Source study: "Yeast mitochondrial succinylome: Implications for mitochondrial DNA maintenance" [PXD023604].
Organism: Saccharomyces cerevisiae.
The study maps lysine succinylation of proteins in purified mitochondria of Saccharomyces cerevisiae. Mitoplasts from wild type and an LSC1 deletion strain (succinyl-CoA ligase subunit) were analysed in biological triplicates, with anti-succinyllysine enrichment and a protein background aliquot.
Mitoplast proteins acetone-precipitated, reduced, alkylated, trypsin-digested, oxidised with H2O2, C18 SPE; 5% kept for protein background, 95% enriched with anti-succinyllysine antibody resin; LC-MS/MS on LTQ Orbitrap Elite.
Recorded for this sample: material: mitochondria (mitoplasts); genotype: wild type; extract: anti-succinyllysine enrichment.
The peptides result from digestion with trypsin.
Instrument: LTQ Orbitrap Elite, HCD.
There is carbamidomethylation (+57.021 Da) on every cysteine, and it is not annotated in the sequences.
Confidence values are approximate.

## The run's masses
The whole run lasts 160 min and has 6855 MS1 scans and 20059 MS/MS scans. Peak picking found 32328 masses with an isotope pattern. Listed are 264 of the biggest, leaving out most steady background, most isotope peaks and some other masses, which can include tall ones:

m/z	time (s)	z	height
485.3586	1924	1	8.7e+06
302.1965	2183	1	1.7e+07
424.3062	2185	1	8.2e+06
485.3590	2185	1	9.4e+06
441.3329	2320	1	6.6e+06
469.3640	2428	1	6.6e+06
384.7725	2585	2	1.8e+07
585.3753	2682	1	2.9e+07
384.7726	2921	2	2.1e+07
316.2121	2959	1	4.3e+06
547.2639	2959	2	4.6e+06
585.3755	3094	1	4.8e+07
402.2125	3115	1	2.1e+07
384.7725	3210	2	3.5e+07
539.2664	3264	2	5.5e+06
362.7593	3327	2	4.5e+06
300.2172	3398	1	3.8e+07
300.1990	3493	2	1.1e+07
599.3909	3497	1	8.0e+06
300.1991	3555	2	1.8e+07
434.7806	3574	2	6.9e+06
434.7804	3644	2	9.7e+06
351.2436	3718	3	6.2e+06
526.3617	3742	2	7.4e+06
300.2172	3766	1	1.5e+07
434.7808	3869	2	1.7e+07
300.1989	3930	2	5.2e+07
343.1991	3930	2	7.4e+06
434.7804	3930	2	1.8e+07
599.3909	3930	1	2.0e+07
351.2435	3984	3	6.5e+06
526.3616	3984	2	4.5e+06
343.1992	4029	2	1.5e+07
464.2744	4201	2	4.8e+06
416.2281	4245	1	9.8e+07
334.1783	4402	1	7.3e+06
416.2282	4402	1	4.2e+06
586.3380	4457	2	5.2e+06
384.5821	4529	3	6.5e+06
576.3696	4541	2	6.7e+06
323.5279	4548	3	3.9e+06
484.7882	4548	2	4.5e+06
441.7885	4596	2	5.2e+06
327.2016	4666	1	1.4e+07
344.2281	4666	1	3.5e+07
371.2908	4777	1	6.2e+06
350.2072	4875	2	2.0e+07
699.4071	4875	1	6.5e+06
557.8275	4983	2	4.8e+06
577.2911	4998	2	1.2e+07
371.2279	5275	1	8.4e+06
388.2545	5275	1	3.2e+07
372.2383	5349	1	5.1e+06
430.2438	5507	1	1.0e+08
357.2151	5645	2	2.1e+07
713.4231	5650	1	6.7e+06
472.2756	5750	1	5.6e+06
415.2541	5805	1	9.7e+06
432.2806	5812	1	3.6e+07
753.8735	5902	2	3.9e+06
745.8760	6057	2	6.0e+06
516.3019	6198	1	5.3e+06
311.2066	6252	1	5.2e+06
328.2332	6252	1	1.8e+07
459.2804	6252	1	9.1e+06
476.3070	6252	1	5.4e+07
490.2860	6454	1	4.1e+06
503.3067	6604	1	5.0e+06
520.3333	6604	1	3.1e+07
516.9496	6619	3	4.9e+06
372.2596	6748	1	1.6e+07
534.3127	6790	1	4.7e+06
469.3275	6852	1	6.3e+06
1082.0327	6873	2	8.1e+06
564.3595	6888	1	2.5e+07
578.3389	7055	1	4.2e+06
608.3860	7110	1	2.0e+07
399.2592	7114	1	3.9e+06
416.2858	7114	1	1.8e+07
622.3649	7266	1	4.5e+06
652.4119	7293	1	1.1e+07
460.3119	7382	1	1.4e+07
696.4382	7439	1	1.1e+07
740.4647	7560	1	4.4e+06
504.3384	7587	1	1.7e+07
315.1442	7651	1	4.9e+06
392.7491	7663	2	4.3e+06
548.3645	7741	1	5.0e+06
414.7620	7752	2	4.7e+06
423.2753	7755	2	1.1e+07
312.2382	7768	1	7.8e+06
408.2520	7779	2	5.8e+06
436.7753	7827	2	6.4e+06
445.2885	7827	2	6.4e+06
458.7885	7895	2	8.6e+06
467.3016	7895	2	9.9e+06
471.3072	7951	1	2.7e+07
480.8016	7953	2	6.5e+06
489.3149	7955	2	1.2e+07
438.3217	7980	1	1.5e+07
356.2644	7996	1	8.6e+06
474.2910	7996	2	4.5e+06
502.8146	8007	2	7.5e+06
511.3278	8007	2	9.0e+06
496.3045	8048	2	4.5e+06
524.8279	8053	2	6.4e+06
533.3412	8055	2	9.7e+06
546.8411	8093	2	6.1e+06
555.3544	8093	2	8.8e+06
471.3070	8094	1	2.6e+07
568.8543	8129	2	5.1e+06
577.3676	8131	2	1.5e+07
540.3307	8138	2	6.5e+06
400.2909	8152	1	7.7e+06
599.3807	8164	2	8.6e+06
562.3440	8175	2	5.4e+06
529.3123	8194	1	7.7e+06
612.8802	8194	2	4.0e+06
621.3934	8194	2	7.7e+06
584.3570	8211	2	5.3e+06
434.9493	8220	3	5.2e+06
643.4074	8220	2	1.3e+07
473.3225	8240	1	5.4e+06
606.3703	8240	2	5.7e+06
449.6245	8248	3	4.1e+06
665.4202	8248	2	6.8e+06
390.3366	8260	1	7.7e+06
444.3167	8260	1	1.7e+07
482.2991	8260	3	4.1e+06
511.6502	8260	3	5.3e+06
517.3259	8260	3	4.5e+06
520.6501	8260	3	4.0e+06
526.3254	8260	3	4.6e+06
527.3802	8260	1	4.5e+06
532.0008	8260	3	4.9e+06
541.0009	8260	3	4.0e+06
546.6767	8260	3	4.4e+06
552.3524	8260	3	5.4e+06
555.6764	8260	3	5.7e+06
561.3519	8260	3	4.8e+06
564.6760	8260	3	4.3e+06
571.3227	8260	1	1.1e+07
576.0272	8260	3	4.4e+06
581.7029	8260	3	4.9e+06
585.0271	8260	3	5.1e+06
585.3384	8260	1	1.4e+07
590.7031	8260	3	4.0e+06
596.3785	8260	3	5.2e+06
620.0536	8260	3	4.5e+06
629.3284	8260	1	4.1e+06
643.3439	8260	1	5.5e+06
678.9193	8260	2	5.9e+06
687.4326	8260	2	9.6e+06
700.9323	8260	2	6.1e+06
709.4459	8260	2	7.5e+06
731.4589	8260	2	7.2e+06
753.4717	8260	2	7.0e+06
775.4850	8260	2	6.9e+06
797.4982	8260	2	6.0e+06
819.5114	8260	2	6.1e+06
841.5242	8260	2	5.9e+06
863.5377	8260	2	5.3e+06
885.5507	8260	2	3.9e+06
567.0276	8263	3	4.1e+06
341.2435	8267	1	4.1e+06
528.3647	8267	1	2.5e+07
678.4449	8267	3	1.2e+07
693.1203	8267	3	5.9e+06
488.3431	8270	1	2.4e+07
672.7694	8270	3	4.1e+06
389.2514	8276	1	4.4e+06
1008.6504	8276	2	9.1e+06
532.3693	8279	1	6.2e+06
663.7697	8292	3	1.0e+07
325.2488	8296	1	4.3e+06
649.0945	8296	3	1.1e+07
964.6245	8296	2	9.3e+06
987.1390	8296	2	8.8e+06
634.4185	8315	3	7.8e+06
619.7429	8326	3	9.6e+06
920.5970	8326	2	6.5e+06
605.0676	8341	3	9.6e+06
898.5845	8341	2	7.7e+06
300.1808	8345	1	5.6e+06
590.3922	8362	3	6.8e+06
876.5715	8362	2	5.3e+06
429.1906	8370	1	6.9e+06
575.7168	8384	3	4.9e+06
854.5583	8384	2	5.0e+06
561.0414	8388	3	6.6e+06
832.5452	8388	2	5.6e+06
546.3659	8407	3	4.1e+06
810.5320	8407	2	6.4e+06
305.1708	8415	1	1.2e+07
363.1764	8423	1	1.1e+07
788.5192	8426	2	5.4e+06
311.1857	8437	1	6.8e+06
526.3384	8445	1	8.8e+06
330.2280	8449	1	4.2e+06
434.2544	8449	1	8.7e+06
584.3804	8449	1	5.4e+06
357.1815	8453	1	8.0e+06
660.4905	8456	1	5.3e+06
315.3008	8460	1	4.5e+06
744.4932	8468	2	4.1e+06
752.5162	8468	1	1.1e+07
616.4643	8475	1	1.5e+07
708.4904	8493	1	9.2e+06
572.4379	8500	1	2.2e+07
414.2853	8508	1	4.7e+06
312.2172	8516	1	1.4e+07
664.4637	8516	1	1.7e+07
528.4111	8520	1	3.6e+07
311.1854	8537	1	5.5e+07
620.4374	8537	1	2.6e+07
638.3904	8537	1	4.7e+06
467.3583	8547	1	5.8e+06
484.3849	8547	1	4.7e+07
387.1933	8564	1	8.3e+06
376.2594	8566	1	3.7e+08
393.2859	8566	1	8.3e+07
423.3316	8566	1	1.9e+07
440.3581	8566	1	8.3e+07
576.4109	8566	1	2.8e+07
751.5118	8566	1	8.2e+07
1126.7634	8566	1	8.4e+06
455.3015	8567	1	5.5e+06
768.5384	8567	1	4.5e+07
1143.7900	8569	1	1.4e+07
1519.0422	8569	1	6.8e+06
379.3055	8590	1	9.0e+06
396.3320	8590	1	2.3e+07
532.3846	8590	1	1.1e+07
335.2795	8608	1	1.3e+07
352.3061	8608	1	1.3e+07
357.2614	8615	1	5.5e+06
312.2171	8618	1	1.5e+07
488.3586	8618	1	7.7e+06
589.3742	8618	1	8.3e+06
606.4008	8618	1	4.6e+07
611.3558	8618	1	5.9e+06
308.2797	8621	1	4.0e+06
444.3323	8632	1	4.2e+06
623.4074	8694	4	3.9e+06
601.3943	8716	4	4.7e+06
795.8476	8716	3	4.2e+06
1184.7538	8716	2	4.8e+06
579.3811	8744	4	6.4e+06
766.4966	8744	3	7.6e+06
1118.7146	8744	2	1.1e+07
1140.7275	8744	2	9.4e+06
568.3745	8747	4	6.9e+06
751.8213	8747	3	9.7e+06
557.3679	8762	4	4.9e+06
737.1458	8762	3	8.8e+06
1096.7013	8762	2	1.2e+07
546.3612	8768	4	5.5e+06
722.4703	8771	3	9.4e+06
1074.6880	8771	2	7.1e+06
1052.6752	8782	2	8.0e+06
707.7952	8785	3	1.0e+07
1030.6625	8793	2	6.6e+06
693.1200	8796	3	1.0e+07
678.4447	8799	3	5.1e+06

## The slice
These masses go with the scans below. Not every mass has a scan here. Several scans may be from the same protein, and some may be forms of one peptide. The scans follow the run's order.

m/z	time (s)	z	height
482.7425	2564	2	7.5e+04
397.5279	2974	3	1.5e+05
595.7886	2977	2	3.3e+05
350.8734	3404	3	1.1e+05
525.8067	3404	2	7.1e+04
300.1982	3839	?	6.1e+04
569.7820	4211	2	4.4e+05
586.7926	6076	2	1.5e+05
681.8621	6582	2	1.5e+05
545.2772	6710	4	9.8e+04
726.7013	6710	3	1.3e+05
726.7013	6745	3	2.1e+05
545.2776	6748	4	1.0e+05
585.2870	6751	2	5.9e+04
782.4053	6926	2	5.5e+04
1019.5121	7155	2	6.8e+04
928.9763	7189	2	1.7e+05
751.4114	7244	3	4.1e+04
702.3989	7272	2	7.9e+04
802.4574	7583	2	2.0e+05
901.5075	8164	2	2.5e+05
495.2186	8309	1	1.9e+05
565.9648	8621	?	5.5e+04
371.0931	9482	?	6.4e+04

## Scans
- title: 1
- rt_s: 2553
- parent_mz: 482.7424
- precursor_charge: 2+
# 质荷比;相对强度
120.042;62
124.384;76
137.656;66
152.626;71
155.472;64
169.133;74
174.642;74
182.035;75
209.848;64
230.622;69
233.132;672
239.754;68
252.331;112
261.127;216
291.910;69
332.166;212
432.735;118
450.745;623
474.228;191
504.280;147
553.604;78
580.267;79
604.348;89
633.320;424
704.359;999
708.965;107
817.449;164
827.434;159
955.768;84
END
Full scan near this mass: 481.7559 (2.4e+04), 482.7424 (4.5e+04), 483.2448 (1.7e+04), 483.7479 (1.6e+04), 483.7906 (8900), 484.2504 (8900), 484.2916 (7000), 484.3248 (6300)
Candidate peptides:
1. M[Oxidation]LAEK[Succinyl]TR (high, 99%)
Explained peaks:
704.359  y5
233.132  a2
450.745  precursor-64^2
633.320  y4
261.127  b2
332.166  b3
474.228  precursor-17^2
817.449  y6
504.280  y3

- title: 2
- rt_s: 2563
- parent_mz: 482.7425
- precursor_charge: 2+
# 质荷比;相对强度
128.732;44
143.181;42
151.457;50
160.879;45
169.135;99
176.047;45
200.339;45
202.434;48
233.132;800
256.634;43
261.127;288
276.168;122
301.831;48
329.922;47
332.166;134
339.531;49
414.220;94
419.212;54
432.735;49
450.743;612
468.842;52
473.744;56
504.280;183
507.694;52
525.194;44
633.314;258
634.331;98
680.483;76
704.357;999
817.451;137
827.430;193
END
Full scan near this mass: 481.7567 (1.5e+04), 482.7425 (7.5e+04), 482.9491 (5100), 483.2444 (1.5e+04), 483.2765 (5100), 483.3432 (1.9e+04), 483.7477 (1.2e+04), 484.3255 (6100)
The same precursor as scan 1 and at about the same time. The peaks in common include scan 1's b2, b3, y3, y4, y5 and y6.
Candidate peptides:
1. M[Oxidation]LAEK[Succinyl]TR (high, 99%)
Explained peaks:
704.357  y5
233.132  a2
450.743  precursor-64^2
261.127  b2
633.314  y4
504.280  y3
817.451  y6
332.166  b3
276.168  y2
473.744  precursor-18^2

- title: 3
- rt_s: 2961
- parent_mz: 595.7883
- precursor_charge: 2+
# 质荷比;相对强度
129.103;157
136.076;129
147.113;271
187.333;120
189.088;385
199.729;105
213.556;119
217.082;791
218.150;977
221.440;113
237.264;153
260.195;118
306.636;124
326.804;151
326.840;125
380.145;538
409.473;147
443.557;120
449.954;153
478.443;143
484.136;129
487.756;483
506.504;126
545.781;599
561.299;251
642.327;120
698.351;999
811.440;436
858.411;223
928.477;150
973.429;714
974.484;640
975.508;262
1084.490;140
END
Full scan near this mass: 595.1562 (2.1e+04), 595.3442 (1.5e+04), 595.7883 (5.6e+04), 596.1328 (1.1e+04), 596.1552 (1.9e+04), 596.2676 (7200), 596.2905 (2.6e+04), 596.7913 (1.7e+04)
Candidate peptides:
1. SEYLHK[Succinyl]DAK (fairly high, 90%)
Explained peaks:
698.351  y5
218.150  y2
217.082  b2
973.429  b7
974.484  y7
380.145  b3
487.756  y7^2
811.440  y6
189.088  a2
147.113  y1
561.299  y4
858.411  b6
129.103  y1-18
136.076  imm. Y
642.327  internal-YLHK[Succinyl]

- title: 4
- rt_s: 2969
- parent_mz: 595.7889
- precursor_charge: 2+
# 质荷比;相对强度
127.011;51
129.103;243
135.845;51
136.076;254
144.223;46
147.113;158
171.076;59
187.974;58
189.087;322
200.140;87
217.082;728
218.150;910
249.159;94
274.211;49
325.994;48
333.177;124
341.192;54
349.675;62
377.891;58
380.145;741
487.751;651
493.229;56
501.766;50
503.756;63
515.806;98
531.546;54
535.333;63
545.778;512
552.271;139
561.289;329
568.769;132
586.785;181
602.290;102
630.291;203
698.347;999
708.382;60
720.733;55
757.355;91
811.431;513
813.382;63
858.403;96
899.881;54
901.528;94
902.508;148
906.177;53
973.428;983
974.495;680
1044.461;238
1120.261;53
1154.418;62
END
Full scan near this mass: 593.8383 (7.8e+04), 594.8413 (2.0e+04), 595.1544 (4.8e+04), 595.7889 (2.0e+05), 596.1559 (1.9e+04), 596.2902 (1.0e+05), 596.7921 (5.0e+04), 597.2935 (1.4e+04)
The same precursor as scan 3 and at about the same time. Recurring here: that scan's b7, y1, y2, y4, y5, y6, y7 and y7^2.
Candidate peptides:
1. SEYLHK[Succinyl]DAK (fairly high, 90%)
Explained peaks:
698.347  y5
973.428  b7
218.150  y2
380.145  b3
217.082  b2
974.495  y7
487.751  y7^2
811.431  y6
561.289  y4
189.087  a2
136.076  imm. Y
129.103  y1-18
1044.461  b8
630.291  b5
586.785  precursor-18^2
147.113  y1
552.271  y8^2
333.177  y3
602.290  a5
858.403  b6
200.140  y2-18
349.675  y5^2
493.229  b4

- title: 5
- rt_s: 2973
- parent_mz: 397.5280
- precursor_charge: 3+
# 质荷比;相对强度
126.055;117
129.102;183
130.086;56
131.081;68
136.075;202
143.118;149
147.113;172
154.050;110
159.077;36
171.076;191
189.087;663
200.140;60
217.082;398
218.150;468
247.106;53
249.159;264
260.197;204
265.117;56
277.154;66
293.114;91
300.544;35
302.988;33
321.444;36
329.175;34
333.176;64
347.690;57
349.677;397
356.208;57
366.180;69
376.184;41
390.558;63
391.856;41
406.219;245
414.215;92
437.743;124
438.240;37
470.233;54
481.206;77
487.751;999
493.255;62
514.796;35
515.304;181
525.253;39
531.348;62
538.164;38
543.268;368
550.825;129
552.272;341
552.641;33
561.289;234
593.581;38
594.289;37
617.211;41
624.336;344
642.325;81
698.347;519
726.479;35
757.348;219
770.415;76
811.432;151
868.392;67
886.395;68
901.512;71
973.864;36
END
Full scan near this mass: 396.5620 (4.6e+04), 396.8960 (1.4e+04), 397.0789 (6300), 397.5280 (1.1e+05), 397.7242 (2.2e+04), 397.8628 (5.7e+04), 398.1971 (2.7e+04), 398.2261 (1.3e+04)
Same neutral mass as scan 3, at another charge and at about the same time. Recurring here: that scan's b2, y1, y2, y4, y5, y6 and y7^2.
Candidate peptides:
1. SEYLHK[Succinyl]DAK (fairly high, 90%)
Explained peaks:
487.751  y7^2
189.087  a2
698.347  y5
218.150  y2
217.082  b2
349.677  y5^2
552.272  y8^2
249.159  internal-YL-28
406.219  y6^2
561.289  y4
136.075  imm. Y
129.102  y1-18
147.113  y1
811.432  y6
414.215  internal-YLH
293.114  internal-EY
642.325  internal-YLHK[Succinyl]
481.206  internal-HK[Succinyl]D
366.180  internal-HK[Succinyl]
277.154  internal-YL
333.176  y3
200.140  y2-18
265.117  internal-EY-28
130.086  y1-17
391.856  precursor-17^3
594.289  internal-LHK[Succinyl]D

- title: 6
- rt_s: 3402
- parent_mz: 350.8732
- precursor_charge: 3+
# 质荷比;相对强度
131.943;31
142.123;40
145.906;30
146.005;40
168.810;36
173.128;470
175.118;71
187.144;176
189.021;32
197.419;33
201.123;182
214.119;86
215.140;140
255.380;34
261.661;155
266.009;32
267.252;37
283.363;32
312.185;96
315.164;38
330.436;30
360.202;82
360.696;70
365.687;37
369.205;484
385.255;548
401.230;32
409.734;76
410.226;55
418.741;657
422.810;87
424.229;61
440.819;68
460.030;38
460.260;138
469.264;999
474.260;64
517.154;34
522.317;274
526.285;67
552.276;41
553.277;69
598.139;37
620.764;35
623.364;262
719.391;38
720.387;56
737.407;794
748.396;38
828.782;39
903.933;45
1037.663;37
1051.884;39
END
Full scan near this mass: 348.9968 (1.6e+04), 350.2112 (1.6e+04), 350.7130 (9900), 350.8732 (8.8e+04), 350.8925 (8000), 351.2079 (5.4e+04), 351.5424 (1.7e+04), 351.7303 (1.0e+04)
Candidate peptides:
1. ITVNTHPIR (high, 99%)
Explained peaks:
469.264  y8^2
737.407  y6
418.741  y7^2
385.255  y3
369.205  y6^2
173.128  internal-TV-28
522.317  y4
623.364  y5
201.123  internal-TV
187.144  a2
261.661  y4^2
215.140  b2
460.260  y8-18^2
312.185  y5^2
214.119  internal-VN
360.202  y6-18^2
409.734  y7-18^2
175.118  y1
360.696  y6-17^2
720.387  y6-17
410.226  y7-17^2
315.164  internal-TVN
719.391  y6-18

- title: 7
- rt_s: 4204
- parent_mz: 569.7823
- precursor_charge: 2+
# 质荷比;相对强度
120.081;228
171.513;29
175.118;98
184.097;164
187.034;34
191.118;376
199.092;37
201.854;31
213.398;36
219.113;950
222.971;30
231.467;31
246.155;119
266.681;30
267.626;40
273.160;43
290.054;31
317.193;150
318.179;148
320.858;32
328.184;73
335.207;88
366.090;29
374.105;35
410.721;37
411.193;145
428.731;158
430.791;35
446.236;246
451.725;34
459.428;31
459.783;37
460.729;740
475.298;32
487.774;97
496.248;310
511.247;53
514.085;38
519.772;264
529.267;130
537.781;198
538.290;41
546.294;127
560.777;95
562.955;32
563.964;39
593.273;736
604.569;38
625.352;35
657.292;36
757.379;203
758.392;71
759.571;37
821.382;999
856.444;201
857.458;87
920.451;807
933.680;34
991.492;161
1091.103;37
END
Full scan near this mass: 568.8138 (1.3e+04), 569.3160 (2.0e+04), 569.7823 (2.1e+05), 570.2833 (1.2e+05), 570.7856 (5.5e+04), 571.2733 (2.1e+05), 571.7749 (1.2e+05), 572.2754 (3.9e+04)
Candidate peptides:
1. FAVK[Succinyl]M[Oxidation]EAAR (high, 99%)
Explained peaks:
821.382  y6
219.113  b2
920.451  y7
460.729  y7^2
593.273  y5
191.118  a2
496.248  y8^2
446.236  y4
120.081  imm. F
757.379  y6-64
537.781  precursor-64^2
991.492  y8
428.731  y7-64^2
317.193  y3
318.179  b3
411.193  y6^2
529.267  b4-17
546.294  b4
246.155  y2
175.118  y1
560.777  precursor-18^2
328.184  internal-VK[Succinyl]
451.725  y7-18^2

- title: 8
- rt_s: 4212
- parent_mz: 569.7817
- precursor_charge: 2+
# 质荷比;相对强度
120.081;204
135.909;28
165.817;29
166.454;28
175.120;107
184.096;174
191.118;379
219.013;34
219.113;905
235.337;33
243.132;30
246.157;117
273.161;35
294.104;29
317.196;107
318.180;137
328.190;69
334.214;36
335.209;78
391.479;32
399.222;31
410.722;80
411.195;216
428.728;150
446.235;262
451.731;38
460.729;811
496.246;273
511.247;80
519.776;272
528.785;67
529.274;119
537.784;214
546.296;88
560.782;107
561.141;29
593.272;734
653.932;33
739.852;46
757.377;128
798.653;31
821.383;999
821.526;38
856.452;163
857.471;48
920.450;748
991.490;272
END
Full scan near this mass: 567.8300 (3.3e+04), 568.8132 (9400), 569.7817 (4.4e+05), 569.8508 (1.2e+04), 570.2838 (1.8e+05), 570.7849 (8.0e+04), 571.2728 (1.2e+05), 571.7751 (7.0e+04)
Same precursor as scan 7 and at about the same time. Shared peaks include that scan's y4, y5, y6, y6^2, y7, y7^2, y8 and y8^2.
Candidate peptides:
1. FAVK[Succinyl]M[Oxidation]EAAR (high, 99%)
Explained peaks:
821.383  y6
219.113  b2
460.729  y7^2
920.450  y7
593.272  y5
191.118  a2
496.246  y8^2
991.490  y8
446.235  y4
411.195  y6^2
537.784  precursor-64^2
120.081  imm. F
856.452  y7-64
428.728  y7-64^2
318.180  b3
529.274  y5-64
246.157  y2
560.782  precursor-18^2
175.120  y1
317.196  y3
546.296  b4
328.190  internal-VK[Succinyl]
399.222  internal-AVK[Succinyl]

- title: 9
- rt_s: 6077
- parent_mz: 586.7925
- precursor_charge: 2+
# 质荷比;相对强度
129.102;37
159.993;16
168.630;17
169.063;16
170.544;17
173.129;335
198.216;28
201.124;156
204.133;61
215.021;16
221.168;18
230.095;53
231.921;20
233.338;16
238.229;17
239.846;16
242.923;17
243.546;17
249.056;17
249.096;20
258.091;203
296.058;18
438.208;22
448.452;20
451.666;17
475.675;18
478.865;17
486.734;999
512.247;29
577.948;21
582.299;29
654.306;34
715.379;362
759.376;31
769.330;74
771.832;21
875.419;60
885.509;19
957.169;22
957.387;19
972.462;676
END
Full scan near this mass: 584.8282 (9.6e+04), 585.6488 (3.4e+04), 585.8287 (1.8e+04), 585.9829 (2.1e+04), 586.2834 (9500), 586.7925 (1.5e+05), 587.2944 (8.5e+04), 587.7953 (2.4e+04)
Candidate peptides: unknown

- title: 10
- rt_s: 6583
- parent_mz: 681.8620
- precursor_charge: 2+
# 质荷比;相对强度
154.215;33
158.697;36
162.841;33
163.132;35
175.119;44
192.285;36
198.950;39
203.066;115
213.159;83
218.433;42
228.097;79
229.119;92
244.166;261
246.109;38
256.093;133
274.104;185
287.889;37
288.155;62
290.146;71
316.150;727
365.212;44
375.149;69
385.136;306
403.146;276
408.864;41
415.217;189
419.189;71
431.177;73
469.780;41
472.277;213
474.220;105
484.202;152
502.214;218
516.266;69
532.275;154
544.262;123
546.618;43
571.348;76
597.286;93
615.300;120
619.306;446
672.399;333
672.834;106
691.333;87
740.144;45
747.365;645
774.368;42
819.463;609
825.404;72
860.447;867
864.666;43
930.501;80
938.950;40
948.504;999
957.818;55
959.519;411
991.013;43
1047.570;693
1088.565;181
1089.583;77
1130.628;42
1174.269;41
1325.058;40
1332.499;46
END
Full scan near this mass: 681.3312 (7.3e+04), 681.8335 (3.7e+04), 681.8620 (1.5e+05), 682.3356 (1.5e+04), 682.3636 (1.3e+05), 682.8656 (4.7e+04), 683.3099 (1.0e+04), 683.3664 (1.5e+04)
Candidate peptides:
1. SDIVEFTVK[Succinyl]PK (fairly high, 85%)
2. none of these (very low, 15%)
Explained peaks:
948.504  y7
316.150  b3
1047.570  y8
819.463  y6
672.399  y5
244.166  y2
472.277  y3
415.217  b4
544.262  b5
203.066  b2
229.119  internal-DI
691.333  b6
213.159  internal-IV
930.501  y7-18
571.348  y4
516.266  a5
288.155  a3
774.368  b7-18

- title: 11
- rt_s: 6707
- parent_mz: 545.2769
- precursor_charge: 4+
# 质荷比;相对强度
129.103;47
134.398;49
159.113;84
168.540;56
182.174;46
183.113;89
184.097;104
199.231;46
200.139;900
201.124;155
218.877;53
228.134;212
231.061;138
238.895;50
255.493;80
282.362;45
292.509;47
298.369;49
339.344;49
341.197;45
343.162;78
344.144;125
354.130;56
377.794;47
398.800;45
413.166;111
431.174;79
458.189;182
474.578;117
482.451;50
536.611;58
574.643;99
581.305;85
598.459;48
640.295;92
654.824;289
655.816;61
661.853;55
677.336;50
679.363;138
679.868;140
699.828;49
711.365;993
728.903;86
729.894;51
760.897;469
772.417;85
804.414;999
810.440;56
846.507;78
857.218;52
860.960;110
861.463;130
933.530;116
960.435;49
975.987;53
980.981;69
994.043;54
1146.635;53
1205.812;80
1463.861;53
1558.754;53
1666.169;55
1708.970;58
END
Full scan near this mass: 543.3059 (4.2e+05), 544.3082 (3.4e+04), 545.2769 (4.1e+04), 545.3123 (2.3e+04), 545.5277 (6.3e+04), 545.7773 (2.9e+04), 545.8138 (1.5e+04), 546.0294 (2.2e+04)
Candidate peptides:
1. NIDDLSVLM[Oxidation]DHVK[Succinyl]QIGHK (fairly high, 95%)
2. NIDDLSVLM[Oxidation]DHVKQIGHK[Succinyl] (very low, 5%)
Explained peaks (best match):
804.414  y13^2
711.365  y11^2
200.139  a2
760.897  y12^2
654.824  y10^2
228.134  b2
458.189  b4
201.124  internal-LS
679.868  y11-64^2 iso1
231.061  internal-DD
679.363  y11-64^2
861.463  y14^2 iso1
344.144  internal-IDD
474.578  y11^3
860.960  y14^2
640.295  b6-18
183.113  internal-LS-18
728.903  y12-64^2
772.417  y13-64^2
581.305  y9^2
343.162  b3
536.611  y13^3
810.440  y6
975.987  y16^2
129.103  y1-18
341.197  y3

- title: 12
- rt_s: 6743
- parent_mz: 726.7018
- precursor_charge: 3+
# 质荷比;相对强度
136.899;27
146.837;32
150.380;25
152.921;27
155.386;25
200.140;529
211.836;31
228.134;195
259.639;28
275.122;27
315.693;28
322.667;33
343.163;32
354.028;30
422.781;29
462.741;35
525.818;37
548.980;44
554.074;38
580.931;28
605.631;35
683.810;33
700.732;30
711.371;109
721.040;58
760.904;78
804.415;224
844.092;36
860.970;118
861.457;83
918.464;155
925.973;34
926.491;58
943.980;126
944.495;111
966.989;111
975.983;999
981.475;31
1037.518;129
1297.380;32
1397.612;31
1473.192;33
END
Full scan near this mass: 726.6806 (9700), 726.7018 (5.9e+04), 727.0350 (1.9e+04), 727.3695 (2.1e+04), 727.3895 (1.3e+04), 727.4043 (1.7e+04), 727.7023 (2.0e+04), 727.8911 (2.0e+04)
Same neutral mass as scan 11, at another charge. A modification may sit on another residue here, which would move the fragments between the two sites. Shared peaks include scan 11's b2, b3, y11^2, y12^2, y13^2, y14^2 and y16^2.
Candidate peptides:
1. NIDDLSVLM[Oxidation]DHVKQIGHK[Succinyl] (medium, 80%)
2. NIDDLSVLM[Oxidation]DHVK[Succinyl]QIGHK (very low, 10%)
Explained peaks (best match):
975.983  y16^2
200.140  a2
804.415  y13^2
228.134  b2
918.464  y15^2
860.970  y14^2
966.989  y16-18^2
711.371  y11^2
760.904  y12^2
343.163  b3

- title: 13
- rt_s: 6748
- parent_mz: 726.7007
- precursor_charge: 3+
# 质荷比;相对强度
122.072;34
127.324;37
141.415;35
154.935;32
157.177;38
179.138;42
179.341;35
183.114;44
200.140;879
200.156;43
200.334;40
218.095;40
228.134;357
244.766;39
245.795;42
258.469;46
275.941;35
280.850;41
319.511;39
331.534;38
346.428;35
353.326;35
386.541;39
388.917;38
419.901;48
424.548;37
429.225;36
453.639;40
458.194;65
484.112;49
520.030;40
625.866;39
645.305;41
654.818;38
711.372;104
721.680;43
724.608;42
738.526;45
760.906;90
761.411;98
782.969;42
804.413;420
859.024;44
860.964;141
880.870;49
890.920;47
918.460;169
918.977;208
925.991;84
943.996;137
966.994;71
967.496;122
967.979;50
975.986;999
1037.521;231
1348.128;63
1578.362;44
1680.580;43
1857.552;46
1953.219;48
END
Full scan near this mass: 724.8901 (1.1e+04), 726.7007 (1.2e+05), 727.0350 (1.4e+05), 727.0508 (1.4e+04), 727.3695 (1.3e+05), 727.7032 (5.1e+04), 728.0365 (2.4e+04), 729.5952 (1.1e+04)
Same neutral mass as scan 11, in a different charge state. A modification may sit on another residue here, which would move the fragments between the two sites. Shared peaks include that scan's b2, b4, y10^2, y11^2, y12^2, y13^2, y14^2 and y16^2.
Candidate peptides:
1. NIDDLSVLM[Oxidation]DHVKQIGHK[Succinyl] (fairly high, 85%)
2. none of these (very low, 15%)
Explained peaks:
975.986  y16^2
200.140  a2
804.413  y13^2
228.134  b2
918.460  y15^2
860.964  y14^2
967.496  y16-18^2 iso1
711.372  y11^2
761.411  y12^2 iso1
760.906  y12^2
966.994  y16-18^2
458.194  b4
654.818  y10^2

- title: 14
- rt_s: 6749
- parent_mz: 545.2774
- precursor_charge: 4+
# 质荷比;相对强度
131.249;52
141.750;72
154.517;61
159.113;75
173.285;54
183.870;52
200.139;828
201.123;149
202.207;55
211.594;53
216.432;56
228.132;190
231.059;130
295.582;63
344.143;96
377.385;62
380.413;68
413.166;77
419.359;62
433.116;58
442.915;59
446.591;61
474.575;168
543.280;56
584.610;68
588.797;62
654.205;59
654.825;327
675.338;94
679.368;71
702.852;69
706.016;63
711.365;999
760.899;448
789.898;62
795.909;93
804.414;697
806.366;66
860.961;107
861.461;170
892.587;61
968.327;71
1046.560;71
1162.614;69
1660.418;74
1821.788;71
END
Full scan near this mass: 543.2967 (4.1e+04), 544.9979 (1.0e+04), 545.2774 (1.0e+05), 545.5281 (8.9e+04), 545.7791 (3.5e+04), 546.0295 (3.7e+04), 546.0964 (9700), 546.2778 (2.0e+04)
The same neutral mass as scan 13, in a different charge state and at about the same time. The peaks in common include scan 13's b2, y10^2, y11^2, y12^2, y13^2 and y14^2.
Candidate peptides:
1. NIDDLSVLM[Oxidation]DHVKQIGHK[Succinyl] (medium, 75%)
2. NIDDLSVLM[Oxidation]DHVK[Succinyl]QIGHK (very low, 15%)
Explained peaks (best match):
711.365  y11^2
200.139  a2
804.414  y13^2
760.899  y12^2
654.825  y10^2
228.132  b2
861.461  y14^2 iso1
474.575  y11^3
201.123  internal-LS
231.059  internal-DD
860.961  y14^2
344.143  internal-IDD
795.909  y13-17^2
1046.560  y8
679.368  y11-64^2
702.852  y11-17^2

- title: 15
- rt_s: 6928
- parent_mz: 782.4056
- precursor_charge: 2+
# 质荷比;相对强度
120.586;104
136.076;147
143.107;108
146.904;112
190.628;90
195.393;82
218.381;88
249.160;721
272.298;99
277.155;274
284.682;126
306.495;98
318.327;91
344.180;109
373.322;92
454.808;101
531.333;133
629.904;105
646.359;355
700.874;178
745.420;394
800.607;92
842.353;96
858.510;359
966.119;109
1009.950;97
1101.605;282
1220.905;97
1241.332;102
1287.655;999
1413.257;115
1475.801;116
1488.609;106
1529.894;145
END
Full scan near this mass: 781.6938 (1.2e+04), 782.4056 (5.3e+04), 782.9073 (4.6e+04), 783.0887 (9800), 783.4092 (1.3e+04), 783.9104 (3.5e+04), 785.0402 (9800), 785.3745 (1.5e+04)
Candidate peptides:
1. YIGENELVDGISVR (high, 99%)
Explained peaks:
1287.655  y12
249.160  a2
745.420  y7
858.510  y8
646.359  y6
1101.605  y10
277.155  b2
700.874  y13^2
136.076  imm. Y
531.333  y5

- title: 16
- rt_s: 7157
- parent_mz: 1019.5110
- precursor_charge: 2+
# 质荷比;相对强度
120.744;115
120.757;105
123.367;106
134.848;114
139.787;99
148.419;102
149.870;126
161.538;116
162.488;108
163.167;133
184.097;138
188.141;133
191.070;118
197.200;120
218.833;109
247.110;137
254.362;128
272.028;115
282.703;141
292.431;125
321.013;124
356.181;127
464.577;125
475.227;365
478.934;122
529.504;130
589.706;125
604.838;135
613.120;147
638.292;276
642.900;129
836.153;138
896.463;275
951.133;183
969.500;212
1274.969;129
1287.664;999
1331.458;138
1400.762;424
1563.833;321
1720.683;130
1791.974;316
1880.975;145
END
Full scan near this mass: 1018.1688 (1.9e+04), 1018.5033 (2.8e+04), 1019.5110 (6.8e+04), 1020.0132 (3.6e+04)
Candidate peptides:
1. VM[Oxidation]K[Succinyl]YIGENELVDGISVR (low, 60%)
2. none of these (low, 40%)
Explained peaks:
1287.664  y12
1400.762  y13
475.227  b3
1563.833  y14
638.292  b4
896.463  y15^2
247.110  b2

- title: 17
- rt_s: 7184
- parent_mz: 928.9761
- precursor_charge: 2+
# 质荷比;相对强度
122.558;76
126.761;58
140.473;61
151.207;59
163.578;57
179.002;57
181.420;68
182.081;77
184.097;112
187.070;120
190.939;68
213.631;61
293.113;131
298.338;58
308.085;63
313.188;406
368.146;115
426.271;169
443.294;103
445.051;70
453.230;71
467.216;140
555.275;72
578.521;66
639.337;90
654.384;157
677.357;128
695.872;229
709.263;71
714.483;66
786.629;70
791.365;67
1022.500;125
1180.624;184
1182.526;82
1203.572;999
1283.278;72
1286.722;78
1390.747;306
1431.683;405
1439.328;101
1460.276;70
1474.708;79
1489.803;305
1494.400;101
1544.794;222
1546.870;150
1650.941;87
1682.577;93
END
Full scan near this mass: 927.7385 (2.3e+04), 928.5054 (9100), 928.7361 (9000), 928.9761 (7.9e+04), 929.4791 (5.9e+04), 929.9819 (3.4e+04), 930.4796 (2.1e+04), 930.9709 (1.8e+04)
Candidate peptides:
1. ALQIK[Succinyl]PEHYPIVGEY (fairly high, 90%)
Explained peaks:
1203.572  y10
313.188  b3
1431.683  y11
1390.747  b11
1489.803  b12
695.872  b11^2
426.271  b4
654.384  b5
467.216  y4
293.113  y2-18
677.357  y6
187.070  internal-GE
368.146  y3
639.337  b10^2
182.081  y1

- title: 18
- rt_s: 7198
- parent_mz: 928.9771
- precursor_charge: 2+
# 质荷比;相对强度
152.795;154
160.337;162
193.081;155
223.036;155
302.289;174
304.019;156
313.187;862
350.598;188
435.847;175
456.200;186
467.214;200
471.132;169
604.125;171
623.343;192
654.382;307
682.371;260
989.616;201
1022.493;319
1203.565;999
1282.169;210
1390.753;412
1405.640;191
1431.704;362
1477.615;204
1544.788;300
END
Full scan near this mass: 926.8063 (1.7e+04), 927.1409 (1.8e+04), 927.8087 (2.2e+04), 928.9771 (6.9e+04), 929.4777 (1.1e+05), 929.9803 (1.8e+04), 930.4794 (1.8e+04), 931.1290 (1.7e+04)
Candidate peptides:
1. ALQIK[Succinyl]PEHYPIVGEY (low, 40%)
2. none of these (low, 60%)
Explained peaks:
1203.565  y10
313.187  b3
1390.753  b11
1431.704  y11
654.382  b5
1544.788  y12
467.214  y4

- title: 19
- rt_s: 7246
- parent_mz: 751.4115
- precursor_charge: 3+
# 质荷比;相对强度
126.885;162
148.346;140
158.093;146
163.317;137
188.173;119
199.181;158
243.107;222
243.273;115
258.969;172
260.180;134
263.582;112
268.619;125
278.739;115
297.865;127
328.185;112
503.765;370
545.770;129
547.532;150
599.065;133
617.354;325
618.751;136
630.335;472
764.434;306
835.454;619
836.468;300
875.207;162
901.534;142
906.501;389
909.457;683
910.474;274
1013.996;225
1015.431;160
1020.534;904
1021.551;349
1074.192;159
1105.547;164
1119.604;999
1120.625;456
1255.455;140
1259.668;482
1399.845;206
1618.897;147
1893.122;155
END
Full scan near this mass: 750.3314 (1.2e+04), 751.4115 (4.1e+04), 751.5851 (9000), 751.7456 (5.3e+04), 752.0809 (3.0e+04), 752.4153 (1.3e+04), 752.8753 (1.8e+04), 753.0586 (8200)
Candidate peptides:
1. IIVHTDTEPLINAAFLKEK[Succinyl] (low, 60%)
2. IIVHTDTEPLINAAFLK[Succinyl]EK (very low, 30%)
Explained peaks (best match):
1119.604  b10
1020.534  y8
909.457  b8
835.454  y6
906.501  y7
503.765  b9^2
617.354  y4
764.434  y5
199.181  a2

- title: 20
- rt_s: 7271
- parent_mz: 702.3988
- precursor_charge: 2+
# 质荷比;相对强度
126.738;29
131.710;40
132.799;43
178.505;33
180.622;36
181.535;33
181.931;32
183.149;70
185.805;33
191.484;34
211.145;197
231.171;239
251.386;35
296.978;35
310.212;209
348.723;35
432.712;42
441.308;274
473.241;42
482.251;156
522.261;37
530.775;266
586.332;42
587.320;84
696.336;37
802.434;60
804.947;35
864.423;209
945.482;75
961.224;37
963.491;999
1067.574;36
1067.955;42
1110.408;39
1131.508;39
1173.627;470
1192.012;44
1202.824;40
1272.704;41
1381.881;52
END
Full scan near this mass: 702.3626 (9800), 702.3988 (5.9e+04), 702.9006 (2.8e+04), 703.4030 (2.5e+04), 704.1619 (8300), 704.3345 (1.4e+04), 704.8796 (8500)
Candidate peptides:
1. ELIHQNEVPLVL (medium, 80%)
2. none of these (very low, 20%)
Explained peaks:
963.491  b8
1173.627  b10
441.308  y4
530.775  b9^2
231.171  y2
310.212  internal-VPL
864.423  b7
211.145  internal-PL
482.251  b8^2
587.320  b10^2
945.482  b8-18
183.149  internal-PL-28
473.241  b8-18^2
432.712  b7^2
1272.704  b11
522.261  b9-17^2

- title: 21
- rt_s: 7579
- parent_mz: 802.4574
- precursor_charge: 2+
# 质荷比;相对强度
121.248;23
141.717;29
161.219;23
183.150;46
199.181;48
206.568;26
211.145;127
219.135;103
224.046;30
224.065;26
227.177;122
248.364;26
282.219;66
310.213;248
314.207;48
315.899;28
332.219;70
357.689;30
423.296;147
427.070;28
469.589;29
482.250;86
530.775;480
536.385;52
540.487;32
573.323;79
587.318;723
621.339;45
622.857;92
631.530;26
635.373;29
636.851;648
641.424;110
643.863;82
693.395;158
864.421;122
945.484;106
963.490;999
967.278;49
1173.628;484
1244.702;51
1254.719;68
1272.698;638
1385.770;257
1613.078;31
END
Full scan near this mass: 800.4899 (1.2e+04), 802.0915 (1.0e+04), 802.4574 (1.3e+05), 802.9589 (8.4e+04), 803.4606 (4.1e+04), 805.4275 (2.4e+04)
Candidate peptides:
1. ELIHQNEVPLVLLS (high, 99%)
Explained peaks:
963.490  b8
587.318  b10^2
636.851  b11^2
1272.698  b11
1173.628  b10
530.775  b9^2
1385.770  b12
310.213  internal-VPL
693.395  b12^2
423.296  internal-PLVL
211.145  internal-PL
227.177  internal-LI
864.421  b7
641.424  y6
945.484  b8-18
219.135  y2
482.250  b8^2
332.219  y3
536.385  internal-PLVLL
1244.702  a11
314.207  y3-18
199.181  internal-LI-28
183.150  internal-PL-28
621.339  b5

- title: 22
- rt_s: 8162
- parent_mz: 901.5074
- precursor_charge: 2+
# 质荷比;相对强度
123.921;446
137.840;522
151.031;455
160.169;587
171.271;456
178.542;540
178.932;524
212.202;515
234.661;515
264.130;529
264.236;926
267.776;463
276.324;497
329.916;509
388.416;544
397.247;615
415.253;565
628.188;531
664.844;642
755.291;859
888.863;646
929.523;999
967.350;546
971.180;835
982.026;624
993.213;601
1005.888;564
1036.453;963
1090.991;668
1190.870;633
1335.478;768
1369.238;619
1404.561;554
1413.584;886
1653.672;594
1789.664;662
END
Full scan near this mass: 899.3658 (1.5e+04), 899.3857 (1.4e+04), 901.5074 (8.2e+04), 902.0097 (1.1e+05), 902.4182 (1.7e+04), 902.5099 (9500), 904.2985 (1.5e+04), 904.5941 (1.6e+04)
Candidate peptides: none found

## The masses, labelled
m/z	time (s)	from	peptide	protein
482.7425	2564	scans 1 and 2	M[Oxidation]LAEK[Succinyl]TR	YHB1
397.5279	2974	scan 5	SEYLHK[Succinyl]DAK	YHB1
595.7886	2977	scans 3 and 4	SEYLHK[Succinyl]DAK	YHB1
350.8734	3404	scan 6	ITVNTHPIR	YHB1
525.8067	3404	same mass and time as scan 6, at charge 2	ITVNTHPIR	YHB1
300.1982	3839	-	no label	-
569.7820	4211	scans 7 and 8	FAVK[Succinyl]M[Oxidation]EAAR	YHB1
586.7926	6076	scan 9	no label	-
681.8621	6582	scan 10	SDIVEFTVK[Succinyl]PK	YHB1
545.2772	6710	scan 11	NIDDLSVLM[Oxidation]DHVK[Succinyl]QIGHK (site uncertain)	YHB1
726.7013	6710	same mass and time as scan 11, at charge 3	NIDDLSVLM[Oxidation]DHVK[Succinyl]QIGHK (site uncertain)	YHB1
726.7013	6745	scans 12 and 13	NIDDLSVLM[Oxidation]DHVKQIGHK[Succinyl]	YHB1
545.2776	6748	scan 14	NIDDLSVLM[Oxidation]DHVKQIGHK[Succinyl] (site uncertain)	YHB1
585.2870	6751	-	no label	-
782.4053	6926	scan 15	YIGENELVDGISVR	MIC26
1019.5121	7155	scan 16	VM[Oxidation]K[Succinyl]YIGENELVDGISVR (uncertain)	MIC26, if the peptide is right
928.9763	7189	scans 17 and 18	ALQIK[Succinyl]PEHYPIVGEY	YHB1
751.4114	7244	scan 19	IIVHTDTEPLINAAFLKEK[Succinyl] (site uncertain)	YHB1
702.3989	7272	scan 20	ELIHQNEVPLVL (uncertain)	YHB1, if the peptide is right
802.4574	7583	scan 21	ELIHQNEVPLVLLS	YHB1
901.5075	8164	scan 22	no label	-
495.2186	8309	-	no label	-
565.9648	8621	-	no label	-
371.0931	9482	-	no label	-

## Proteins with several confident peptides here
- Scans 1, 2, 3, 4, 5, 6, 7, 8, 10, 11, 12, 13, 14, 17, 19 and 21: 9 peptides of Flavohemoprotein (YHB1, P39676). These scans cover residues 1-7, 67-84, 87-101, 162-172, 190-198, 222-230, 239-247, 266-279 and 334-352 of its 399 residues. Scans 18 and 20 may belong here too.